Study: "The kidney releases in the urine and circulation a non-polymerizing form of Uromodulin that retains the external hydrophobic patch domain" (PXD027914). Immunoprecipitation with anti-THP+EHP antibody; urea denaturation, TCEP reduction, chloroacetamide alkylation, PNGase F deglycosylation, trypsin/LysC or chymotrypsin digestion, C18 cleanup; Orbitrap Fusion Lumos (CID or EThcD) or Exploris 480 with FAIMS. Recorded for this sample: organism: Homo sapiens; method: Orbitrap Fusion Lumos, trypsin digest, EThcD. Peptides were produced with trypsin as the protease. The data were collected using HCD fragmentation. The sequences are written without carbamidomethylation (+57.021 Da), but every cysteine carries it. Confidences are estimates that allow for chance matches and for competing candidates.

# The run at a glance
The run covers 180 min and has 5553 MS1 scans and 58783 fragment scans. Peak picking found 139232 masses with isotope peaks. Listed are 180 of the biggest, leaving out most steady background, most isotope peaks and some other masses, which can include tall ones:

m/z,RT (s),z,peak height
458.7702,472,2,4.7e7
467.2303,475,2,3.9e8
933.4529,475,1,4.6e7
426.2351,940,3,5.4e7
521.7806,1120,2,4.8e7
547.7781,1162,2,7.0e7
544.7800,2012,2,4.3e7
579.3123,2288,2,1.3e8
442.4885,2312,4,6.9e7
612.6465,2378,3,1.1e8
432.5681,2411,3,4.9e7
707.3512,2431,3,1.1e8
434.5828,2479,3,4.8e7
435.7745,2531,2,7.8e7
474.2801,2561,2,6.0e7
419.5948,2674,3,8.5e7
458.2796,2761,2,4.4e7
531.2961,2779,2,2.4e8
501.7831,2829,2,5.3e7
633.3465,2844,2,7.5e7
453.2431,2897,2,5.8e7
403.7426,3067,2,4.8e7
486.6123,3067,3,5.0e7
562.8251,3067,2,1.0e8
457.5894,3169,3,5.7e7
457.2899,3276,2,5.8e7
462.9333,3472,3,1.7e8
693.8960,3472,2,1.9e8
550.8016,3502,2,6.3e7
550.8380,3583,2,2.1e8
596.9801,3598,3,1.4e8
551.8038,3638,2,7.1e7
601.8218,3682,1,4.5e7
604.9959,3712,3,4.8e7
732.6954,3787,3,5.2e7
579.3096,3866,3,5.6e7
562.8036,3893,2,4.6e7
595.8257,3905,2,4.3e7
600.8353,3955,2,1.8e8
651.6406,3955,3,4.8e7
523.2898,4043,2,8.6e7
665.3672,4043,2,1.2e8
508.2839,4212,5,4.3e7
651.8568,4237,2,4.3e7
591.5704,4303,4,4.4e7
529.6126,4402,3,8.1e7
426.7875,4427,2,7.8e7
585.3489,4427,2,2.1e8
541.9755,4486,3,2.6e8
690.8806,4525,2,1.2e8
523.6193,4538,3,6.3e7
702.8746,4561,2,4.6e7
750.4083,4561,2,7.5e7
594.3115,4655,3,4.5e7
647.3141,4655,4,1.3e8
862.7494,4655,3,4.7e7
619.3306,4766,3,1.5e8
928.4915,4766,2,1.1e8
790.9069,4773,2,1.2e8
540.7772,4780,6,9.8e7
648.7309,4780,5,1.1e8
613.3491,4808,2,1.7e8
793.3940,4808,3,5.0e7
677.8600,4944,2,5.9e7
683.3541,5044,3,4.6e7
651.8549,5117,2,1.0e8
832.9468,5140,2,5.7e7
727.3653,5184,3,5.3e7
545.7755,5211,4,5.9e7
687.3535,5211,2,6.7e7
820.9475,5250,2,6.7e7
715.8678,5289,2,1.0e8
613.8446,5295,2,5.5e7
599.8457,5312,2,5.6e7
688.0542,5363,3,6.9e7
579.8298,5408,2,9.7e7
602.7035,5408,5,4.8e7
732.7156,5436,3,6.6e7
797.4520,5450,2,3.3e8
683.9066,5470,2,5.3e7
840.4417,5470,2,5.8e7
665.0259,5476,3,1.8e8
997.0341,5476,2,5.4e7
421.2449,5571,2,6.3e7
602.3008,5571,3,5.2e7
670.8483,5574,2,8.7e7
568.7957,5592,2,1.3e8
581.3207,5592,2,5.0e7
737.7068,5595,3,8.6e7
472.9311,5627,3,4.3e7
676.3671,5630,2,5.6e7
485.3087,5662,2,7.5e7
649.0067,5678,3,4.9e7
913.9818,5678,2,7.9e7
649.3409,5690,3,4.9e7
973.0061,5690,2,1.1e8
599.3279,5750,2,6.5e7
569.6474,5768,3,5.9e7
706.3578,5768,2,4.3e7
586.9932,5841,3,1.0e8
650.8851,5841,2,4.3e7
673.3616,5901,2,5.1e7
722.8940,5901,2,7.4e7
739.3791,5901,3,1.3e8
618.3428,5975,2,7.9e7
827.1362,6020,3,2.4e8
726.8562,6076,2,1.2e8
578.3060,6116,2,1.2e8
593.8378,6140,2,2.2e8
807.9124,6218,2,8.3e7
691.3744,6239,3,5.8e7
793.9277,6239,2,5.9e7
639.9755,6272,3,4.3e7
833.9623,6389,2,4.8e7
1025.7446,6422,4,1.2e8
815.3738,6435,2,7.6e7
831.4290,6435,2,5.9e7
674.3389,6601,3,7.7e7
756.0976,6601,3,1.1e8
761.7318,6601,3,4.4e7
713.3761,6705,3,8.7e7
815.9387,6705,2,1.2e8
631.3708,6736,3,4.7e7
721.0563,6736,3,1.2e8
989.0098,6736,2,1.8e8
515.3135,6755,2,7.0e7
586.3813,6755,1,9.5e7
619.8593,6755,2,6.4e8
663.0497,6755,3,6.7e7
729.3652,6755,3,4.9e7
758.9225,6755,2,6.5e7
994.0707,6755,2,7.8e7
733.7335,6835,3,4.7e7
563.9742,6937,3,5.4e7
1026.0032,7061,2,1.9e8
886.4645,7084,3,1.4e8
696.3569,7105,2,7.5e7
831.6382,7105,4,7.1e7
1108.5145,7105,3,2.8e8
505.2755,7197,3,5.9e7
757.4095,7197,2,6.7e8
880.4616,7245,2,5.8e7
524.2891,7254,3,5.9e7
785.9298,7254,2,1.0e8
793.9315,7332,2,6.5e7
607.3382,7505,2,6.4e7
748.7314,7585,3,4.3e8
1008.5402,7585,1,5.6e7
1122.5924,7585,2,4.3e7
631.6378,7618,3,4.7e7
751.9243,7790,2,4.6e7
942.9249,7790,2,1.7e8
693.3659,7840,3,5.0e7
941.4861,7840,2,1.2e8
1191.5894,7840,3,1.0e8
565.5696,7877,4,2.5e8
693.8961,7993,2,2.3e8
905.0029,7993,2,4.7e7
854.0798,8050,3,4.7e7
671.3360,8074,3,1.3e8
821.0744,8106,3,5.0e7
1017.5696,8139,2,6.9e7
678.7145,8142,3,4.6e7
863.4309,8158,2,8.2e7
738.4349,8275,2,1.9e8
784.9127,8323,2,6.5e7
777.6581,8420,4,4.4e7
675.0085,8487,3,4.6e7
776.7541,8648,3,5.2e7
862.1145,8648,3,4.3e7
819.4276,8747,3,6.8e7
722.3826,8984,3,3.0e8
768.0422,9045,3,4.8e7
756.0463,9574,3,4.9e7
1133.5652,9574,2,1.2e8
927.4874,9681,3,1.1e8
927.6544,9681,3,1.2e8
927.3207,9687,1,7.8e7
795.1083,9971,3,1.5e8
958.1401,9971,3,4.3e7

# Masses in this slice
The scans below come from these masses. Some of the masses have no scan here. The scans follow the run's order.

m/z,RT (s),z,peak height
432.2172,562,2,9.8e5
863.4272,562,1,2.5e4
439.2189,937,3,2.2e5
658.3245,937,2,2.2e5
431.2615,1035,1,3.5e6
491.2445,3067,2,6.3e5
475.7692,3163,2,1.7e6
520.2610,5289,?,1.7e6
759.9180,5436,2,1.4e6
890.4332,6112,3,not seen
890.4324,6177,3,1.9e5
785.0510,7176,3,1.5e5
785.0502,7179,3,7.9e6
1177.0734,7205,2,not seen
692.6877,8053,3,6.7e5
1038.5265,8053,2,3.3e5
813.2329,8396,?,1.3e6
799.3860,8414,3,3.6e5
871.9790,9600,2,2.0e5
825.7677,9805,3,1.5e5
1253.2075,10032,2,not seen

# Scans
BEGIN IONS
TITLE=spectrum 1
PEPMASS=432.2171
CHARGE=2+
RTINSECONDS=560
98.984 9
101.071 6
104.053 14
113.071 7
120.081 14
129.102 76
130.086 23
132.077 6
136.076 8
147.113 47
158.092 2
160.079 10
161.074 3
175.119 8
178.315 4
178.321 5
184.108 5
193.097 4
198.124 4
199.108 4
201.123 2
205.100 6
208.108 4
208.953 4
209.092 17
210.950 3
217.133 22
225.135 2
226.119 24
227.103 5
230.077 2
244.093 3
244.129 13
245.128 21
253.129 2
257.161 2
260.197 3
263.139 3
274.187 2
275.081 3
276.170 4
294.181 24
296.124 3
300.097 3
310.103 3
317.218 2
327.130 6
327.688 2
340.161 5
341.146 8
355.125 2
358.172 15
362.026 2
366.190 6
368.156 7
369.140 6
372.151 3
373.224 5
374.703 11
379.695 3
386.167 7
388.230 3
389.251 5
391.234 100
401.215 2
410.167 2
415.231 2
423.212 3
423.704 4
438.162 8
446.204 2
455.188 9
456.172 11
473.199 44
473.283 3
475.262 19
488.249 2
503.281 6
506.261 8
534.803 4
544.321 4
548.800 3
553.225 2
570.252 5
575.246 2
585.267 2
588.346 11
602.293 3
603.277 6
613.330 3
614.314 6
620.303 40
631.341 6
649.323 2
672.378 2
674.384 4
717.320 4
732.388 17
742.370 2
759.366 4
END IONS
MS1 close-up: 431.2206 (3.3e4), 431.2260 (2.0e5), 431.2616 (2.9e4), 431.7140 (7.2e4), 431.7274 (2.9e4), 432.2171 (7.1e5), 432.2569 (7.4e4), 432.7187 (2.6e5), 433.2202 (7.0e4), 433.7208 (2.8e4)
Hits: {"DKNDPFK": "99%"}
Marked peaks: [(120.08, "Imm-F"), (129.10, "y1-H2O"), (130.09, "y1-NH3"), (147.11, "y1"), (217.13, "int(PF-CO)"), (226.12, "b2-H2O"), (227.10, "b2-NH3"), (230.08, "int(ND)"), (244.13, "b2"), (245.13, "int(PF)"), (276.17, "y2-H2O"), (294.18, "y2"), (327.13, "int(NDP)"), (340.16, "b3-H2O"), (341.15, "b3-NH3"), (358.17, "b3"), (366.19, "y6-NH3++"), (373.22, "y3-H2O"), (374.70, "y6++"), (391.23, "y3"), (423.21, "prec-H2O++"), (423.70, "prec-NH3++"), (455.19, "b4-H2O"), (456.17, "b4-NH3"), (473.20, "b4"), (488.25, "y4-H2O"), (506.26, "y4"), (553.23, "b5-NH3"), (570.25, "b5"), (602.29, "y5-H2O"), (603.28, "y5-NH3"), (620.30, "y5"), (717.32, "b6")]

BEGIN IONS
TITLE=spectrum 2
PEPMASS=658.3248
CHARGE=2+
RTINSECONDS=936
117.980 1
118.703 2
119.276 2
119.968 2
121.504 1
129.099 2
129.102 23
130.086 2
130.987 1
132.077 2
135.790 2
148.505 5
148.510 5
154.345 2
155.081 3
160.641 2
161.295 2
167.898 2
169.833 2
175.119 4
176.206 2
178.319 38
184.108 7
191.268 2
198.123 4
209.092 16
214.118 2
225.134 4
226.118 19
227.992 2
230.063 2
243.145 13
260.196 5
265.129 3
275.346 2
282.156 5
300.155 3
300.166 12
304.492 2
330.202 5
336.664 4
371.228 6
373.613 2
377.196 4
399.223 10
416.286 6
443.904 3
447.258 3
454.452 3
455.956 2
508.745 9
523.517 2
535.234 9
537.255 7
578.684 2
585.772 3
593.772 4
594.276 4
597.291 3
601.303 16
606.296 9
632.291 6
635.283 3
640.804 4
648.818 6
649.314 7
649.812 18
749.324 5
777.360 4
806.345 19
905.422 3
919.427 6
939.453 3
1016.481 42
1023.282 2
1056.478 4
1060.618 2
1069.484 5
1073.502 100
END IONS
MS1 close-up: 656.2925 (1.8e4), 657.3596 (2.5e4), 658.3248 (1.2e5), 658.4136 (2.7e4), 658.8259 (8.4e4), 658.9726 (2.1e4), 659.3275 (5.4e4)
Hits: {"NKGPLGNEEMAR": "99%"}
Marked peaks: [(155.08, "int(GP)"), (175.12, "y1"), (225.13, "b2-H2O"), (226.12, "b2-NH3"), (243.15, "b2"), (282.16, "b3-H2O"), (300.17, "b3"), (377.20, "y3"), (508.75, "y9++"), (537.26, "y10++"), (601.30, "y11++"), (635.28, "y5"), (649.31, "prec-H2O++"), (649.81, "prec-NH3++"), (749.32, "y6"), (806.35, "y7"), (919.43, "y8"), (939.45, "b9"), (1016.48, "y9"), (1056.48, "y10-NH3"), (1073.50, "y10")]

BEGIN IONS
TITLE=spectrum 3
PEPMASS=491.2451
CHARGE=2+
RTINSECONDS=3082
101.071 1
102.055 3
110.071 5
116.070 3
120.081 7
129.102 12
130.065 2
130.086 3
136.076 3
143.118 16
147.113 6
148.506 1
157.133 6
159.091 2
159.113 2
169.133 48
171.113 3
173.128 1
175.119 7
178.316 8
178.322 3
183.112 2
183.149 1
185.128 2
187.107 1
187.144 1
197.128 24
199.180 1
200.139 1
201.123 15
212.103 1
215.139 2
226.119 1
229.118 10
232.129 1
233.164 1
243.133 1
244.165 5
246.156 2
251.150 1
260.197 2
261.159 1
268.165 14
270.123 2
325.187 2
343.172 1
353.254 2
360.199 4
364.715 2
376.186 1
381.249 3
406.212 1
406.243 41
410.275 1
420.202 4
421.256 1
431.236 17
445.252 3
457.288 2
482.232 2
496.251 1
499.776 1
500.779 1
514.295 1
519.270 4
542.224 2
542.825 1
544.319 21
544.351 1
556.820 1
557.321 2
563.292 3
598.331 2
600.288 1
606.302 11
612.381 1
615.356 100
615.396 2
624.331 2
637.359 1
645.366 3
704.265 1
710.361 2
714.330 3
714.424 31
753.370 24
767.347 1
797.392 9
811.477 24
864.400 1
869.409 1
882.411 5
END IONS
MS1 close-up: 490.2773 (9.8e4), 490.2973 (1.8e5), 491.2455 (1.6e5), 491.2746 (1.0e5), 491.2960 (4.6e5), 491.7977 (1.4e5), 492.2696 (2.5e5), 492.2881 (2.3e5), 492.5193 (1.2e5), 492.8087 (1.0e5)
Hits: {"VEFSVMNR": "90%"}
Marked peaks: [(102.06, "Imm-E"), (120.08, "Imm-F"), (175.12, "y1"), (201.12, "a2"), (229.12, "b2"), (376.19, "b3"), (420.20, "y3"), (519.27, "y4"), (606.30, "y5"), (753.37, "y6"), (864.40, "y7-H2O"), (882.41, "y7")]

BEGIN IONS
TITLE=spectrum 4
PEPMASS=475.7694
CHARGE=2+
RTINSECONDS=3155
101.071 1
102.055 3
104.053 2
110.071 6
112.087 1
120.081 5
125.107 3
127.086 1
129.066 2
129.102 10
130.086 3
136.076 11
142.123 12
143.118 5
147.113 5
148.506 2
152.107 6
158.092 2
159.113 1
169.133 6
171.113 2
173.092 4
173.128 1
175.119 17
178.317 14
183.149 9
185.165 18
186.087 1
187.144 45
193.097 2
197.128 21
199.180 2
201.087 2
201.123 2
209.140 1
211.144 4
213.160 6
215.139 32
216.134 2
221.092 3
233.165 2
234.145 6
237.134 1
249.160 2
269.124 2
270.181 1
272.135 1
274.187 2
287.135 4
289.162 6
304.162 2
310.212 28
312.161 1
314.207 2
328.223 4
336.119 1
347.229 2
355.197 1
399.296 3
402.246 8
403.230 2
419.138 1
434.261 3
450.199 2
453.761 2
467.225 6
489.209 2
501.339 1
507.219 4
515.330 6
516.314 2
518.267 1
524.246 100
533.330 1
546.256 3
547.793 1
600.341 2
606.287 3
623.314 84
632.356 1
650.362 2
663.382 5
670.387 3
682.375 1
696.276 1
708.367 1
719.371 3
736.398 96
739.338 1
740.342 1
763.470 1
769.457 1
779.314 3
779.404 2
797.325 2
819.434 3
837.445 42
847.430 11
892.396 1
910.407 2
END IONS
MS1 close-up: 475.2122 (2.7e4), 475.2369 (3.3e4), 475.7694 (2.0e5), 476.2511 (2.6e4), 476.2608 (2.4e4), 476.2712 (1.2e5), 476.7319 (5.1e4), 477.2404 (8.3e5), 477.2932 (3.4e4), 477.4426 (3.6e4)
Hits: {"LTLVGYER": "99%"}
Marked peaks: [(102.06, "Imm-E"), (112.09, "Imm-R-NH3"), (136.08, "Imm-Y"), (158.09, "y1-NH3"), (175.12, "y1"), (185.17, "int(LV-CO)"), (187.14, "a2"), (193.10, "int(GY-CO)"), (197.13, "b2-H2O"), (213.16, "int(LV)"), (215.14, "b2"), (221.09, "int(GY)"), (270.18, "int(LVG)"), (287.14, "y2-NH3"), (304.16, "y2"), (310.21, "b3-H2O"), (312.16, "y5++"), (314.21, "int(TLV)"), (328.22, "b3"), (450.20, "y3-NH3"), (467.23, "y3"), (507.22, "y4-NH3"), (524.25, "y4"), (606.29, "y5-NH3"), (623.31, "y5"), (719.37, "y6-NH3"), (736.40, "y6"), (819.43, "y7-H2O"), (837.45, "y7")]

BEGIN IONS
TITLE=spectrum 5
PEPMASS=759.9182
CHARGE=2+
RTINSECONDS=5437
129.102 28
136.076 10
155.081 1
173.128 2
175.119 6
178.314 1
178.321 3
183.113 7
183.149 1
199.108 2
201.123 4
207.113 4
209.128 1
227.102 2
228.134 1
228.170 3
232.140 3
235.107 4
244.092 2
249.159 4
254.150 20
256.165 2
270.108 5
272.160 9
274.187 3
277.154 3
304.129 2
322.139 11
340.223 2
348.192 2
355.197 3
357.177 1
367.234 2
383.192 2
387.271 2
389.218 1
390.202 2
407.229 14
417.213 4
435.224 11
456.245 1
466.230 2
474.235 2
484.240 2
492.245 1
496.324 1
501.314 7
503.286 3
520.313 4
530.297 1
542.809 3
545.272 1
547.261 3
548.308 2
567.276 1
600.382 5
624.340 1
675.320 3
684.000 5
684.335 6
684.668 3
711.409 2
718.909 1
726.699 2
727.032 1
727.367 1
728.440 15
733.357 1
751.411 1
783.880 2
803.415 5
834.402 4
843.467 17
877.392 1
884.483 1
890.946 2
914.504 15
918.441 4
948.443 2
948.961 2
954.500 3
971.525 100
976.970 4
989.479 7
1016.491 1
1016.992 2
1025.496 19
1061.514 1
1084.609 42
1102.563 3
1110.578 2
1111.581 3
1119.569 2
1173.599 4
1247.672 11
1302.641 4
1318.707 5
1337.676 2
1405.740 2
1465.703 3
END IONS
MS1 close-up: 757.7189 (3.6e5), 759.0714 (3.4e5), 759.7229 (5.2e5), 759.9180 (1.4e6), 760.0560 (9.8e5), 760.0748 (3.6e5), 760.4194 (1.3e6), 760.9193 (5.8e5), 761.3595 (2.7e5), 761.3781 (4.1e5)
Hits: {"LSAYLGADQVNLVR": "99%"}
Marked peaks: [(136.08, "Imm-Y"), (173.13, "a2"), (175.12, "y1"), (183.11, "b2-H2O"), (201.12, "b2"), (207.11, "int(AY-CO)"), (228.13, "int(QV)"), (235.11, "int(AY)"), (244.09, "int(DQ)"), (249.16, "int(YL-CO)"), (254.15, "b3-H2O"), (272.16, "b3"), (274.19, "y2"), (277.15, "int(YL)"), (304.13, "int(SAY-H2O)"), (322.14, "int(SAY)"), (348.19, "int(AYL)"), (357.18, "int(LGAD)"), (387.27, "y3"), (407.23, "a4"), (417.21, "b4-H2O"), (435.22, "b4"), (501.31, "y4"), (520.31, "a5"), (530.30, "b5-H2O"), (542.81, "y10++"), (548.31, "b5"), (600.38, "y5"), (624.34, "y11++"), (711.41, "y6-NH3"), (728.44, "y6"), (843.47, "y7"), (914.50, "y8"), (954.50, "y9-NH3"), (971.53, "y9"), (1084.61, "y10"), (1247.67, "y11"), (1318.71, "y12"), (1405.74, "y13")]

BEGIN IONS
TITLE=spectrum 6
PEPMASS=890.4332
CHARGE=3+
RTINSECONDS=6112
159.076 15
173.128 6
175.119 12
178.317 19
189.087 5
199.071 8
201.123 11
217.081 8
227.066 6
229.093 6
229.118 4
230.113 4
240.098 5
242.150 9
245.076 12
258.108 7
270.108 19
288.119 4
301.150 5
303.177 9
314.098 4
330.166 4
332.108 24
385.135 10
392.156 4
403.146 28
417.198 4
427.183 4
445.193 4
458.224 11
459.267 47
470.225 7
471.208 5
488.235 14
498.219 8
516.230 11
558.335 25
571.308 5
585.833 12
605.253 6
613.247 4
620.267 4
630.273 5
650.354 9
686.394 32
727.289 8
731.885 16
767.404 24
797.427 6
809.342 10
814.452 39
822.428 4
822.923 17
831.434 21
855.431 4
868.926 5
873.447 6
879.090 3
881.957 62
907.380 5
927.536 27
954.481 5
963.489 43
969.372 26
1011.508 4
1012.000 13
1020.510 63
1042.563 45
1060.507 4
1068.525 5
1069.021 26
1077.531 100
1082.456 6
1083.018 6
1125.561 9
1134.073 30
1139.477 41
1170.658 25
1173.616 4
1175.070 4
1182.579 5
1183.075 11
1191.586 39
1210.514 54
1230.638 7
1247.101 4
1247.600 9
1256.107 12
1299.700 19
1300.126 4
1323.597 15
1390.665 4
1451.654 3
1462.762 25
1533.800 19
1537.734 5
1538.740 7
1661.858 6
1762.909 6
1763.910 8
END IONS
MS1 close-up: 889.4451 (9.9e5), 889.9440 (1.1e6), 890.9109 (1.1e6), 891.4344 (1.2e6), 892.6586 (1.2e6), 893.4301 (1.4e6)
Hits: {"ASEDLNNYTQAYEKDLQQVGVQR": "99%"}
Marked peaks: [(159.08, "b2"), (175.12, "y1"), (189.09, "int(SE-CO)"), (199.07, "int(SE-H2O)"), (201.12, "int(DL-CO)"), (217.08, "int(SE)"), (227.07, "int(ED-H2O)"), (229.09, "int(NN)"), (229.12, "int(DL)"), (230.11, "int(TQ)"), (242.15, "int(LQ)"), (245.08, "int(ED)"), (270.11, "b3-H2O"), (288.12, "b3"), (301.15, "int(TQA)"), (303.18, "y2"), (314.10, "int(SED-H2O)"), (332.11, "int(SED)"), (385.14, "b4-H2O"), (392.16, "int(NNY)"), (403.15, "b4"), (445.19, "int(SEDL)"), (459.27, "y4"), (488.24, "a5"), (498.22, "b5-H2O"), (516.23, "b5"), (558.34, "y5"), (585.83, "y10++"), (613.25, "b6-NH3"), (630.27, "b6"), (650.35, "y11++"), (686.39, "y6"), (727.29, "b7-NH3"), (731.89, "y12++"), (767.40, "y13++"), (797.43, "y7-NH3"), (814.45, "y7"), (822.43, "y14-H2O++"), (822.92, "y14-NH3++"), (831.43, "y14++"), (873.45, "y15-NH3++"), (881.96, "y15++"), (907.38, "b8"), (927.54, "y8"), (954.48, "y16-H2O++"), (963.49, "y16++"), (1011.51, "y17-H2O++"), (1012.00, "y17-NH3++"), (1020.51, "y17++"), (1042.56, "y9"), (1068.53, "y18-H2O++"), (1069.02, "y18-NH3++"), (1077.53, "y18++"), (1125.56, "y19-NH3++"), (1134.07, "y19++"), (1170.66, "y10"), (1182.58, "y20-H2O++"), (1183.08, "y20-NH3++"), (1191.59, "y20++"), (1247.10, "y21-H2O++"), (1247.60, "y21-NH3++"), (1256.11, "y21++"), (1299.70, "y11"), (1462.76, "y12"), (1533.80, "y13"), (1661.86, "y14"), (1762.91, "y15"), (1763.91, "y15 13C")]

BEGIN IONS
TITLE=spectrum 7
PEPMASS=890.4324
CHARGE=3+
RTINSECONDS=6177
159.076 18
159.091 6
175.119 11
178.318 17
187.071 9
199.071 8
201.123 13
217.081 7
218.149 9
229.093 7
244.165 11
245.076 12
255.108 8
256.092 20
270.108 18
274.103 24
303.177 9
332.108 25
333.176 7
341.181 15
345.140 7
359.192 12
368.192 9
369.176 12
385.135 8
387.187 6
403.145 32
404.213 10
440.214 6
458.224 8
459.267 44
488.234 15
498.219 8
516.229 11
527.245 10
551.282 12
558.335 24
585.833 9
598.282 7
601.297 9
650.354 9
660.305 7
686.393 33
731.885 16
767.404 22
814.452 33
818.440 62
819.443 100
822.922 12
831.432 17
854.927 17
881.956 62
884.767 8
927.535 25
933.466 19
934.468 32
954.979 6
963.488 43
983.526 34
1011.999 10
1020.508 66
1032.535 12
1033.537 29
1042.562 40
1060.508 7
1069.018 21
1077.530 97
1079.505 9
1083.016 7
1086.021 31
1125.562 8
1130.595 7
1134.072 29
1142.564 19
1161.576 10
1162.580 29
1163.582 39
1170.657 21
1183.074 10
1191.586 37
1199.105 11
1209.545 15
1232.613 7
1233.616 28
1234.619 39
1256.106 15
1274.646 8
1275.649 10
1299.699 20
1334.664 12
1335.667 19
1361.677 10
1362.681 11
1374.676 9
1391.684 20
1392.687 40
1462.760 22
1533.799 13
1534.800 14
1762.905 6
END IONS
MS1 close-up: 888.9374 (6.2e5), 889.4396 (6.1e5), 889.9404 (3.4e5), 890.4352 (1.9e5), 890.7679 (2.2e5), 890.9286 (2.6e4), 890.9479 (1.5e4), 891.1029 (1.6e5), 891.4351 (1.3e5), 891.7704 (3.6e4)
The same precursor as scan 6. The peaks in common include that scan's y15, y15++, y16++, y17++, y18++, y19++, y20++ and y21++.
Hits: {"ASEDLNNYTQAYEKDLQQVGVQR": "99%"}
Marked peaks: [(159.08, "b2"), (175.12, "y1"), (199.07, "int(SE-H2O)"), (217.08, "int(SE)"), (229.09, "int(NN)"), (245.08, "int(ED)"), (270.11, "b3-H2O"), (303.18, "y2"), (332.11, "int(SED)"), (385.14, "b4-H2O"), (403.15, "b4"), (459.27, "y4"), (488.23, "a5"), (498.22, "b5-H2O"), (516.23, "b5"), (558.34, "y5"), (585.83, "y10++"), (650.35, "y11++"), (686.39, "y6"), (731.89, "y12++"), (767.40, "y13++"), (814.45, "y7"), (822.92, "y14-NH3++"), (831.43, "y14++"), (881.96, "y15++"), (927.54, "y8"), (954.98, "y16-NH3++"), (963.49, "y16++"), (1012.00, "y17-NH3++"), (1020.51, "y17++"), (1042.56, "y9"), (1069.02, "y18-NH3++"), (1077.53, "y18++"), (1125.56, "y19-NH3++"), (1134.07, "y19++"), (1170.66, "y10"), (1183.07, "y20-NH3++"), (1191.59, "y20++"), (1256.11, "y21++"), (1299.70, "y11"), (1462.76, "y12"), (1533.80, "y13"), (1534.80, "y13 13C"), (1762.91, "y15")]

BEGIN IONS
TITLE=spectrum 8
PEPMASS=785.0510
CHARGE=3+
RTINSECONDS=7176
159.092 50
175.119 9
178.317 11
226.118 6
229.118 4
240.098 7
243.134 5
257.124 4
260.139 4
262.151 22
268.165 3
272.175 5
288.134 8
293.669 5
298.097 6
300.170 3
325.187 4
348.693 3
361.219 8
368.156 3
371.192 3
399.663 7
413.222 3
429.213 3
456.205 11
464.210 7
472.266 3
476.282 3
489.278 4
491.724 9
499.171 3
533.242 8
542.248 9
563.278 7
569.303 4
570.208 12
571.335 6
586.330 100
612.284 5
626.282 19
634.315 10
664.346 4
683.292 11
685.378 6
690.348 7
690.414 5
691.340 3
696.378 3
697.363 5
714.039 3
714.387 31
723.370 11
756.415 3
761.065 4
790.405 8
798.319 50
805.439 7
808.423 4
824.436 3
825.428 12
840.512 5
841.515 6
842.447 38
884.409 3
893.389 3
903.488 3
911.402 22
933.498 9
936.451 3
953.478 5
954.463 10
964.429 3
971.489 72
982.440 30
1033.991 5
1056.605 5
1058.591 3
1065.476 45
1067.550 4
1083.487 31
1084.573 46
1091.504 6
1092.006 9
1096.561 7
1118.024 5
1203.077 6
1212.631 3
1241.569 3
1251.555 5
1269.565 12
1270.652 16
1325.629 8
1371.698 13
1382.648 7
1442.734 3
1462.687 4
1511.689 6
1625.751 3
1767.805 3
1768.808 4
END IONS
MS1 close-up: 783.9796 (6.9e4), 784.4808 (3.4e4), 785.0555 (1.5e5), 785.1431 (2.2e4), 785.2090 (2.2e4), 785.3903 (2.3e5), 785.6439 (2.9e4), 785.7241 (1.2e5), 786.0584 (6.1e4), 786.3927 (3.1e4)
Hits: {"HCSNALDLATWLEQQPQVSR": "99%"}
Marked peaks: [(159.09, "Imm-W"), (175.12, "y1"), (226.12, "int(QP)"), (229.12, "int(LD)"), (243.13, "int(LE)"), (257.12, "int(QQ)"), (260.14, "int(TW-CO)"), (262.15, "y2"), (272.18, "int(WL-CO)"), (288.13, "int(TW)"), (293.67, "y5++"), (298.10, "b2"), (300.17, "int(WL)"), (325.19, "int(PQV)"), (348.69, "y6-H2O++"), (361.22, "y3"), (371.19, "int(LEQ)"), (399.66, "b7++"), (429.21, "int(WLE)"), (456.21, "b8++"), (489.28, "y4"), (491.72, "b9++"), (499.17, "b4"), (533.24, "b10-H2O++"), (542.25, "b10++"), (569.30, "y5-NH3"), (570.21, "b5"), (586.33, "y5"), (626.28, "b11-H2O++"), (683.29, "b6"), (696.38, "y6-H2O"), (697.36, "y6-NH3"), (714.39, "y6"), (798.32, "b7"), (824.44, "y7-H2O"), (842.45, "y7"), (884.41, "b15++"), (893.39, "b8-H2O"), (911.40, "b8"), (953.48, "y8-H2O"), (954.46, "y8-NH3"), (964.43, "b9-H2O"), (971.49, "y8"), (982.44, "b9"), (1065.48, "b10-H2O"), (1067.55, "y9-NH3"), (1083.49, "b10"), (1084.57, "y9"), (1241.57, "a11"), (1251.56, "b11-H2O"), (1269.57, "b11"), (1270.65, "y10"), (1371.70, "y11"), (1382.65, "b12"), (1442.73, "y12"), (1511.69, "b13"), (1767.81, "b15"), (1768.81, "b15 13C")]
Looks chimeric with: RLPQIQSQVEHFGPAHENVIAACGALYQDTLSTLR, 5+, precursor 784.81. Ions: y4 476.28, y6 690.41, y7 805.44, y8 933.50, y9 1096.56

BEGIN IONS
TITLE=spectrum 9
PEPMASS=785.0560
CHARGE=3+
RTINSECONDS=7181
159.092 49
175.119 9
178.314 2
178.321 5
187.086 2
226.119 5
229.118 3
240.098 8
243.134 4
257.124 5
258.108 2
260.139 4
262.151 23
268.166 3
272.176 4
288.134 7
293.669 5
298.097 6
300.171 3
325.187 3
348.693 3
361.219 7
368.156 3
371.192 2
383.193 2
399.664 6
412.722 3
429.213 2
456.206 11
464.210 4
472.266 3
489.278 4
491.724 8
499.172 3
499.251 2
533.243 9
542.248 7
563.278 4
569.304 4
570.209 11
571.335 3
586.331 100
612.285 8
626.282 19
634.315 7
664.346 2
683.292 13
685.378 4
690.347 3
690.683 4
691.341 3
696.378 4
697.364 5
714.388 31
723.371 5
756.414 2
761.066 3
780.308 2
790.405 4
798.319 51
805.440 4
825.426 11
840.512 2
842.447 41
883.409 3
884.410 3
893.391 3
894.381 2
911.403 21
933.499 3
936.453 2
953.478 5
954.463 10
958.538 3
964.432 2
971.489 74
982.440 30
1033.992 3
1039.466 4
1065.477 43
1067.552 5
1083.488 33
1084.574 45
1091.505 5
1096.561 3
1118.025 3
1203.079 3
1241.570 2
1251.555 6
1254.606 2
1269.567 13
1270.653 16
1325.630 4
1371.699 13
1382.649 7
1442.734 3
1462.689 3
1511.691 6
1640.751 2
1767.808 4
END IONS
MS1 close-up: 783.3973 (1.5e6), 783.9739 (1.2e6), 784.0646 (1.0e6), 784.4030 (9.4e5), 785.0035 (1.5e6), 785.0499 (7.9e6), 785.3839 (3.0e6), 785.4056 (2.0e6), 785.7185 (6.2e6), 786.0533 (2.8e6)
Same precursor as scan 8 and at about the same time. Recurring here: scan 8's y5++, y6, y7, y8, y9, y10, y11 and y12.
Hits: {"HCSNALDLATWLEQQPQVSR": "90%"}
Marked peaks: [(159.09, "Imm-W"), (175.12, "y1"), (226.12, "int(QP)"), (229.12, "int(LD)"), (240.10, "int(EQ-H2O)"), (243.13, "int(LE)"), (257.12, "int(QQ)"), (258.11, "int(EQ)"), (260.14, "int(TW-CO)"), (262.15, "y2"), (272.18, "int(WL-CO)"), (288.13, "int(TW)"), (293.67, "y5++"), (298.10, "b2"), (300.17, "int(WL)"), (325.19, "int(PQV)"), (348.69, "y6-H2O++"), (361.22, "y3"), (371.19, "int(LEQ)"), (399.66, "b7++"), (412.72, "y7-H2O++"), (429.21, "int(WLE)"), (456.21, "b8++"), (489.28, "y4"), (491.72, "b9++"), (499.17, "b4"), (499.25, "int(LEQQ)"), (533.24, "b10-H2O++"), (542.25, "b10++"), (569.30, "y5-NH3"), (570.21, "b5"), (586.33, "y5"), (626.28, "b11-H2O++"), (683.29, "b6"), (696.38, "y6-H2O"), (697.36, "y6-NH3"), (714.39, "y6"), (780.31, "b7-H2O"), (798.32, "b7"), (825.43, "y7-NH3"), (842.45, "y7"), (883.41, "a8"), (884.41, "b15++"), (893.39, "b8-H2O"), (894.38, "b8-NH3"), (911.40, "b8"), (953.48, "y8-H2O"), (954.46, "y8-NH3"), (964.43, "b9-H2O"), (971.49, "y8"), (982.44, "b9"), (1065.48, "b10-H2O"), (1067.55, "y9-NH3"), (1083.49, "b10"), (1084.57, "y9"), (1241.57, "a11"), (1251.56, "b11-H2O"), (1269.57, "b11"), (1270.65, "y10"), (1371.70, "y11"), (1382.65, "b12"), (1442.73, "y12"), (1511.69, "b13"), (1767.81, "b15")]

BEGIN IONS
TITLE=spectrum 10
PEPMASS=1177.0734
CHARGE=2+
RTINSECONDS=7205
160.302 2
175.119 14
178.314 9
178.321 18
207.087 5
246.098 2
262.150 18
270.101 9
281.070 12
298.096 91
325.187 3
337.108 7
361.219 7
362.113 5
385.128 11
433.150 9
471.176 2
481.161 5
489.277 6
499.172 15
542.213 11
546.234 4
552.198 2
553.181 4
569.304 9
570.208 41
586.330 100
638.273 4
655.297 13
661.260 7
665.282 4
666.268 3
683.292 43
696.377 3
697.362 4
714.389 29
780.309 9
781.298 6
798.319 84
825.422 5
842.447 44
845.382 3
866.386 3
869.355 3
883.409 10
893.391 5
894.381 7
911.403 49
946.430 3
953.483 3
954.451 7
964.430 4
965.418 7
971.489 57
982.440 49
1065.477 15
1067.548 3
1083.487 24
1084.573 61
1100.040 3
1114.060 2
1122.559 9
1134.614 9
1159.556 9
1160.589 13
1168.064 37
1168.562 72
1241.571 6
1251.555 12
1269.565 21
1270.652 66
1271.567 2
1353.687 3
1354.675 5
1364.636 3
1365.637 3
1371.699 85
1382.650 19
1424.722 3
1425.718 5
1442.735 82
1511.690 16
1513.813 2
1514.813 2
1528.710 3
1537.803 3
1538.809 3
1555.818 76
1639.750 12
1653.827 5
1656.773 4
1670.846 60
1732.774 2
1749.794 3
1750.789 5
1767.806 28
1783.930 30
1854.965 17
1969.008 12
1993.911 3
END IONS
The same neutral mass as scan 8, at another charge and at about the same time. Recurring here: scan 8's y5, y6, y7, y8, y9, y10, y11 and y12.
Hits: {"HCSNALDLATWLEQQPQVSR": "99%"}
Marked peaks: [(175.12, "y1"), (262.15, "y2"), (270.10, "a2"), (298.10, "b2"), (325.19, "int(PQV)"), (361.22, "y3"), (362.11, "int(CSN)"), (385.13, "b3"), (433.15, "int(CSNA)"), (471.18, "a4"), (481.16, "b4-H2O"), (489.28, "y4"), (499.17, "b4"), (542.21, "a5"), (552.20, "b5-H2O"), (553.18, "b5-NH3"), (569.30, "y5-NH3"), (570.21, "b5"), (586.33, "y5"), (655.30, "a6"), (665.28, "b6-H2O"), (666.27, "b6-NH3"), (683.29, "b6"), (696.38, "y6-H2O"), (697.36, "y6-NH3"), (714.39, "y6"), (780.31, "b7-H2O"), (781.30, "b7-NH3"), (798.32, "b7"), (825.42, "y7-NH3"), (842.45, "y7"), (883.41, "a8"), (893.39, "b8-H2O"), (894.38, "b8-NH3"), (911.40, "b8"), (953.48, "y8-H2O"), (954.45, "a9"), (964.43, "b9-H2O"), (965.42, "b9-NH3"), (971.49, "y8"), (982.44, "b9"), (1065.48, "b10-H2O"), (1067.55, "y9-NH3"), (1083.49, "b10"), (1084.57, "y9"), (1168.06, "prec-H2O++"), (1168.56, "prec-NH3++"), (1241.57, "a11"), (1251.56, "b11-H2O"), (1269.57, "b11"), (1270.65, "y10"), (1353.69, "y11-H2O"), (1354.68, "y11-NH3"), (1364.64, "b12-H2O"), (1365.64, "b12-H2O 13C"), (1371.70, "y11"), (1382.65, "b12"), (1424.72, "y12-H2O"), (1425.72, "y12-NH3"), (1442.74, "y12"), (1511.69, "b13"), (1537.80, "y13-H2O"), (1538.81, "y13-H2O 13C"), (1555.82, "y13"), (1639.75, "b14"), (1653.83, "y14-NH3"), (1670.85, "y14"), (1749.79, "b15-H2O"), (1750.79, "b15-NH3"), (1767.81, "b15"), (1783.93, "y15"), (1854.97, "y16"), (1969.01, "y17")]

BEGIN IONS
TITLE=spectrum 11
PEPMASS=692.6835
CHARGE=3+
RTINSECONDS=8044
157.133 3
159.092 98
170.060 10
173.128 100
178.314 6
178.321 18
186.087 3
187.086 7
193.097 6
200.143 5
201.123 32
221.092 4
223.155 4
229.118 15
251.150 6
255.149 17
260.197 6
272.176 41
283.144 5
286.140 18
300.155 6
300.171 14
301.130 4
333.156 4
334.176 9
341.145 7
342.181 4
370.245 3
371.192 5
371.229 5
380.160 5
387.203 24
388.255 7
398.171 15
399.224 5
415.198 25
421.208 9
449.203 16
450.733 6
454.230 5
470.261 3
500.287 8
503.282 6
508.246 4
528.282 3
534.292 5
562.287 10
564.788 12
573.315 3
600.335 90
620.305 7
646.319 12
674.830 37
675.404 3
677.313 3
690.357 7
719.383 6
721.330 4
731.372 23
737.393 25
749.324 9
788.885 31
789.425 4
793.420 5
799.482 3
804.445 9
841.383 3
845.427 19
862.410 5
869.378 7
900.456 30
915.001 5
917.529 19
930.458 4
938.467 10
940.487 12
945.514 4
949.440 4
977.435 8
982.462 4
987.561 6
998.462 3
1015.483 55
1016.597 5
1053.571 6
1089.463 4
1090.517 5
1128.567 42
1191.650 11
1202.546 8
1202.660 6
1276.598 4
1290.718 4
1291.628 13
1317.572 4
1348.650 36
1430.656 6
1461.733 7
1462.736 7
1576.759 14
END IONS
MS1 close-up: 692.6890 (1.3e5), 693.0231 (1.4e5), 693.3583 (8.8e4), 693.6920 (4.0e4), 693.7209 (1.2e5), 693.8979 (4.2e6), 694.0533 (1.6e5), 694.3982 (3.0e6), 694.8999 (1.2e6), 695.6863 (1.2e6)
Hits: {"SIWLDLGYIDYHPDQIK": "99%"}
Marked peaks: [(159.09, "Imm-W"), (173.13, "a2"), (193.10, "int(GY-CO)"), (201.12, "b2"), (221.09, "int(GY)"), (229.12, "int(LD)"), (260.20, "y2"), (272.18, "int(IW-CO)"), (286.14, "int(DLG)"), (300.17, "int(IW)"), (301.13, "int(YH)"), (334.18, "int(LGY)"), (341.15, "int(PDQ)"), (370.25, "y3-H2O"), (371.23, "y3-NH3"), (387.20, "b3"), (388.26, "y3"), (399.22, "int(LDLG)"), (415.20, "int(WLD)"), (449.20, "int(DLGY)"), (450.73, "y7++"), (454.23, "int(PDQI)"), (500.29, "b4"), (503.28, "y4"), (508.25, "y8++"), (528.28, "int(IWLD)"), (564.79, "y9++"), (600.34, "y5"), (646.32, "y10++"), (674.83, "y11++"), (719.38, "y6-H2O"), (731.37, "y12++"), (737.39, "y6"), (788.89, "y13++"), (845.43, "y14++"), (900.46, "y7"), (938.47, "y15++"), (998.46, "y8-NH3"), (1015.48, "y8"), (1128.57, "y9"), (1291.63, "y10"), (1348.65, "y11"), (1461.73, "y12"), (1462.74, "y12 13C"), (1576.76, "y13")]

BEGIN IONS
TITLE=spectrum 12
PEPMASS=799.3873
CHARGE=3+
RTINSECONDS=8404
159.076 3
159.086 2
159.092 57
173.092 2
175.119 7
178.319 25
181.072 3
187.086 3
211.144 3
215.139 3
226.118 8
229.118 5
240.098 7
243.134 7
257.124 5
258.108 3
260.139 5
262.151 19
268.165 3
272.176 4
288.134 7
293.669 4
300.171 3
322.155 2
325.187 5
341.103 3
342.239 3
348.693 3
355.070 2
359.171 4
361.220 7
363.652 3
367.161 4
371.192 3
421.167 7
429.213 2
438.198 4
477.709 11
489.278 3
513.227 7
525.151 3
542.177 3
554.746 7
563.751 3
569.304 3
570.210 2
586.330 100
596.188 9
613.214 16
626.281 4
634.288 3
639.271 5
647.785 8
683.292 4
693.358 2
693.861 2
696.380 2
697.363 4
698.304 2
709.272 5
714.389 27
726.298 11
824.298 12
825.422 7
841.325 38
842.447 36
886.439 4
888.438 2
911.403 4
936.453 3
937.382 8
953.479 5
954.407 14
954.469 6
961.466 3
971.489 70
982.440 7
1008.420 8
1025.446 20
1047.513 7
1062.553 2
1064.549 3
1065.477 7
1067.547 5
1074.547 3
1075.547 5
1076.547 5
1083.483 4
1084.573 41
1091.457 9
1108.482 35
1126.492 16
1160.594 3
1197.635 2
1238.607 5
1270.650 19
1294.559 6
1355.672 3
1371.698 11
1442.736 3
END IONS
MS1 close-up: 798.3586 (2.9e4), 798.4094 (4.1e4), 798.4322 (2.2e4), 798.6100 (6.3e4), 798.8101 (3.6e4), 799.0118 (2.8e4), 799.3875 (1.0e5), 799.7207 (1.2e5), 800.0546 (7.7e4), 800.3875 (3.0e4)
Compared with scan 9, this peptide measures about 42.99 Da heavier. The peaks in common include scan 9's y5++, y6, y7, y8, y9, y10, y11 and y12. Moved by the same mass, divided by the ion's charge: that scan's b4 to 542.18, b5 to 613.21, b6 to 726.30, b7 to 841.33, b7++ to 421.17.
Hits: {"(+43.01)-HCSNALDLATWLEQQPQVSR": "75%"}
Marked peaks: [(159.09, "Imm-W"), (173.09, "int(AT)"), (175.12, "y1"), (181.07, "b1"), (215.14, "int(LE-CO)"), (226.12, "int(QP)"), (229.12, "int(LD)"), (240.10, "int(EQ-H2O)"), (243.13, "int(LE)"), (257.12, "int(QQ)"), (258.11, "int(EQ)"), (260.14, "int(TW-CO)"), (262.15, "y2"), (272.18, "int(WL-CO)"), (288.13, "int(TW)"), (293.67, "y5++"), (300.17, "int(WL)"), (325.19, "int(PQV)"), (341.10, "b2"), (348.69, "y6-H2O++"), (359.17, "int(ATW)"), (361.22, "y3"), (363.65, "b6++"), (371.19, "int(LEQ)"), (421.17, "b7++"), (429.21, "int(WLE)"), (477.71, "b8++"), (489.28, "y4"), (513.23, "b9++"), (525.15, "b4-NH3"), (542.18, "b4"), (554.75, "b10-H2O++"), (563.75, "b10++"), (569.30, "y5-NH3"), (586.33, "y5"), (596.19, "b5-NH3"), (613.21, "b5"), (647.79, "b11-H2O++"), (696.38, "y6-H2O"), (697.36, "y6-NH3"), (698.30, "a6"), (709.27, "b6-NH3"), (714.39, "y6"), (726.30, "b6"), (824.30, "b7-NH3"), (825.42, "y7-NH3"), (841.33, "b7"), (842.45, "y7"), (937.38, "b8-NH3"), (953.48, "y8-H2O"), (954.41, "b8"), (954.47, "y8-NH3"), (971.49, "y8"), (1008.42, "b9-NH3"), (1025.45, "b9"), (1067.55, "y9-NH3"), (1084.57, "y9"), (1108.48, "b10-H2O"), (1126.49, "b10"), (1270.65, "y10"), (1294.56, "b11-H2O"), (1371.70, "y11"), (1442.74, "y12")]

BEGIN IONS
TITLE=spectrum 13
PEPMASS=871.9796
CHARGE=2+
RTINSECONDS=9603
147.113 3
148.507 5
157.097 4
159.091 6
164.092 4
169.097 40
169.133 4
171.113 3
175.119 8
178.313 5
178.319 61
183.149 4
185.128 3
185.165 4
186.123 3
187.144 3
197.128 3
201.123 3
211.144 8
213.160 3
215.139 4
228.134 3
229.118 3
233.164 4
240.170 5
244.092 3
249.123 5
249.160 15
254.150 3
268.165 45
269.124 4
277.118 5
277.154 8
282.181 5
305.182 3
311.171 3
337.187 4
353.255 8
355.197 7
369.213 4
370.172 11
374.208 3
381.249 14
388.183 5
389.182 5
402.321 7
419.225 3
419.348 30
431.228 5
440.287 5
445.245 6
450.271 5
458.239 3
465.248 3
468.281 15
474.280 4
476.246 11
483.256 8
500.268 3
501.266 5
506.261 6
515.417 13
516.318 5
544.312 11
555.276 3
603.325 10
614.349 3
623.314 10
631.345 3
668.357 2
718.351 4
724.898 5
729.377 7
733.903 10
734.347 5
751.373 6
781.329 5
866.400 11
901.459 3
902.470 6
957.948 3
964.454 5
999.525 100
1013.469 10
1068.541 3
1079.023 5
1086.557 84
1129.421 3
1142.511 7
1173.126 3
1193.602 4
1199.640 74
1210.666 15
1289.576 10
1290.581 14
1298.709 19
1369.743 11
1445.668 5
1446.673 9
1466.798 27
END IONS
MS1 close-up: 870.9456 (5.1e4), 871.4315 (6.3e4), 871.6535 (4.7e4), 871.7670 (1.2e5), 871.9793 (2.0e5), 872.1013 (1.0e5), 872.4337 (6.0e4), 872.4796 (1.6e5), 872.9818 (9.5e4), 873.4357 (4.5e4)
Hits: {"YLPAVLSPALDEWLR": "99%"}
Marked peaks: [(159.09, "Imm-W"), (169.10, "int(PA)"), (171.11, "int(AV)"), (175.12, "y1"), (183.15, "int(LP-CO)"), (185.13, "int(AL)"), (185.17, "int(VL-CO)"), (201.12, "int(LS)"), (211.14, "int(LP)"), (213.16, "int(VL)"), (229.12, "int(LD)"), (249.16, "a2"), (268.17, "int(PAV)"), (277.15, "b2"), (282.18, "int(LPA)"), (369.21, "int(LSPA)"), (374.21, "b3"), (381.25, "int(LPAV)"), (445.25, "b4"), (468.28, "int(PAVLS)"), (474.28, "y3"), (500.27, "y8++"), (516.32, "a5"), (544.31, "b5"), (603.33, "y4"), (718.35, "y5"), (724.90, "y13-H2O++"), (733.90, "y13++"), (902.47, "y7"), (999.53, "y8"), (1068.54, "y9-H2O"), (1086.56, "y9"), (1199.64, "y10"), (1298.71, "y11"), (1369.74, "y12"), (1466.80, "y13")]
Looks chimeric with: ASQTILWNGPVGVFEFDQFGNGTK, 3+, precursor 871.43. Ions: y1 147.11, y3 305.18, b4 388.18, y4 419.23, y5 476.25, b5 501.27, b6 614.35, y6 623.31, y7 751.37, y8 866.40, y9 1013.47, y10 1142.51, y11 1289.58, y13 1445.67

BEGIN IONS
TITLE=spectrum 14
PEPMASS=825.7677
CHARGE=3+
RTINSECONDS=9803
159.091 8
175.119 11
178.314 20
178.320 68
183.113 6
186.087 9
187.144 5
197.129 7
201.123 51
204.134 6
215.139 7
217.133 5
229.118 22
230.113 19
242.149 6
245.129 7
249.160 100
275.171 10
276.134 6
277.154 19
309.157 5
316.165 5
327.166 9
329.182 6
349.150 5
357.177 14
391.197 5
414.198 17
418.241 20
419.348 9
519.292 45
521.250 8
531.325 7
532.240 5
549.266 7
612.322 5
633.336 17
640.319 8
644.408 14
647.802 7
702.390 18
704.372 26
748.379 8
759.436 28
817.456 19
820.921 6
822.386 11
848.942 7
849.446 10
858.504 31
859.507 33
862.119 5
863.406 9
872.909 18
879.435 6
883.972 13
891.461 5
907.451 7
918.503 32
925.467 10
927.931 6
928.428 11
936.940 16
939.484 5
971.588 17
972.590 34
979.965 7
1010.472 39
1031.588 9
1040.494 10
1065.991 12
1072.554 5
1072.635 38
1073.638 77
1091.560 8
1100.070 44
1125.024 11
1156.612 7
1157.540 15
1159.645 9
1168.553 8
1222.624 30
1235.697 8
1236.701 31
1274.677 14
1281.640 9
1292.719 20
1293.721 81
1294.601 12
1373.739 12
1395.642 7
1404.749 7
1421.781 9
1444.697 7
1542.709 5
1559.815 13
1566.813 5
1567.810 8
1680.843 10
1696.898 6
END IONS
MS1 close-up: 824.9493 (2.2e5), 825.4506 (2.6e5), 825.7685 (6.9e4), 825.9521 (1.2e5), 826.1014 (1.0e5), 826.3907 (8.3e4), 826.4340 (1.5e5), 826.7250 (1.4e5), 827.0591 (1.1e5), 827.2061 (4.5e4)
Hits: unknown

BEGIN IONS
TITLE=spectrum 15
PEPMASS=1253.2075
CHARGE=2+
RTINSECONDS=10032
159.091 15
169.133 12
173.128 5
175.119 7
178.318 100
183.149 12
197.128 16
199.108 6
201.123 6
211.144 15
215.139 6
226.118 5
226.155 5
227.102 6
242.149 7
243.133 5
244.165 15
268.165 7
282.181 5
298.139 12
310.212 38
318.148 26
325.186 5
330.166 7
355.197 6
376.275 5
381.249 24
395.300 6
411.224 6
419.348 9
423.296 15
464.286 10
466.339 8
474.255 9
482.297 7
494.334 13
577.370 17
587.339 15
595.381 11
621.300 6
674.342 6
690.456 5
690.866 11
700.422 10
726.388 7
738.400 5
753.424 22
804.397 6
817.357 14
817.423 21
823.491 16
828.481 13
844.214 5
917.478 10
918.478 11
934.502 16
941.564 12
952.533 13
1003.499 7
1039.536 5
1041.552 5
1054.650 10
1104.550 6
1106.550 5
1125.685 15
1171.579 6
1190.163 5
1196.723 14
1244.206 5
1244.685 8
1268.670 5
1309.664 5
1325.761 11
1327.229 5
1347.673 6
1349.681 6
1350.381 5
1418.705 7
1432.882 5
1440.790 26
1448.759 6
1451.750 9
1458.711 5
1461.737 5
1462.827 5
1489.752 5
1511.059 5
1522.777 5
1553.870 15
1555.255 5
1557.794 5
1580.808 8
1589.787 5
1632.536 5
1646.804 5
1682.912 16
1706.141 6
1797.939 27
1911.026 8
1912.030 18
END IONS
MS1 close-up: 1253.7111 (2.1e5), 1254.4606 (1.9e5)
Hits: {"LPVLATLDELDEAALIQILTEPK": "99%"}
Marked peaks: [(183.15, "a2"), (211.14, "b2"), (226.16, "y2-H2O"), (244.17, "y2"), (310.21, "b3"), (330.17, "int(TLD)"), (355.20, "y3-H2O"), (381.25, "int(PVLA)"), (395.30, "a4"), (423.30, "b4"), (466.34, "a5"), (474.26, "y4"), (482.30, "int(PVLAT)"), (494.33, "b5"), (577.37, "b6-H2O"), (587.34, "y5"), (595.38, "b6"), (690.46, "b7-H2O"), (700.42, "y6"), (823.49, "b8"), (828.48, "y7"), (941.56, "y8"), (952.53, "b9"), (1054.65, "y9"), (1125.69, "y10"), (1196.72, "y11"), (1244.21, "prec-H2O++"), (1244.69, "prec-NH3++"), (1325.76, "y12"), (1440.79, "y13"), (1451.75, "b14"), (1553.87, "y14"), (1682.91, "y15"), (1797.94, "y16"), (1911.03, "y17"), (1912.03, "y17 13C")]

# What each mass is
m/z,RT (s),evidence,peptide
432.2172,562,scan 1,DKNDPFK
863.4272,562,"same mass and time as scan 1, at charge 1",DKNDPFK
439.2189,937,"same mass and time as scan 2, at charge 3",NKGPLGNEEMAR
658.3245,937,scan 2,NKGPLGNEEMAR
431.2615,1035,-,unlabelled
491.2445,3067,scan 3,VEFSVMNR
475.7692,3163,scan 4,LTLVGYER
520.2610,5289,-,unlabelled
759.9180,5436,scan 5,LSAYLGADQVNLVR
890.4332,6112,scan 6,ASEDLNNYTQAYEKDLQQVGVQR
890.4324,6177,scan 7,ASEDLNNYTQAYEKDLQQVGVQR
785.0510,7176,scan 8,HCSNALDLATWLEQQPQVSR
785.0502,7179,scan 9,HCSNALDLATWLEQQPQVSR
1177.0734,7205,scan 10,HCSNALDLATWLEQQPQVSR
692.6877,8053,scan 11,SIWLDLGYIDYHPDQIK
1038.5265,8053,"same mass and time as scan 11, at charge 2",SIWLDLGYIDYHPDQIK
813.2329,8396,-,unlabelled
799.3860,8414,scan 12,(+43.01)-HCSNALDLATWLEQQPQVSR (uncertain)
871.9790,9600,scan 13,YLPAVLSPALDEWLR
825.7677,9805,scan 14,unlabelled
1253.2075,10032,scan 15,LPVLATLDELDEAALIQILTEPK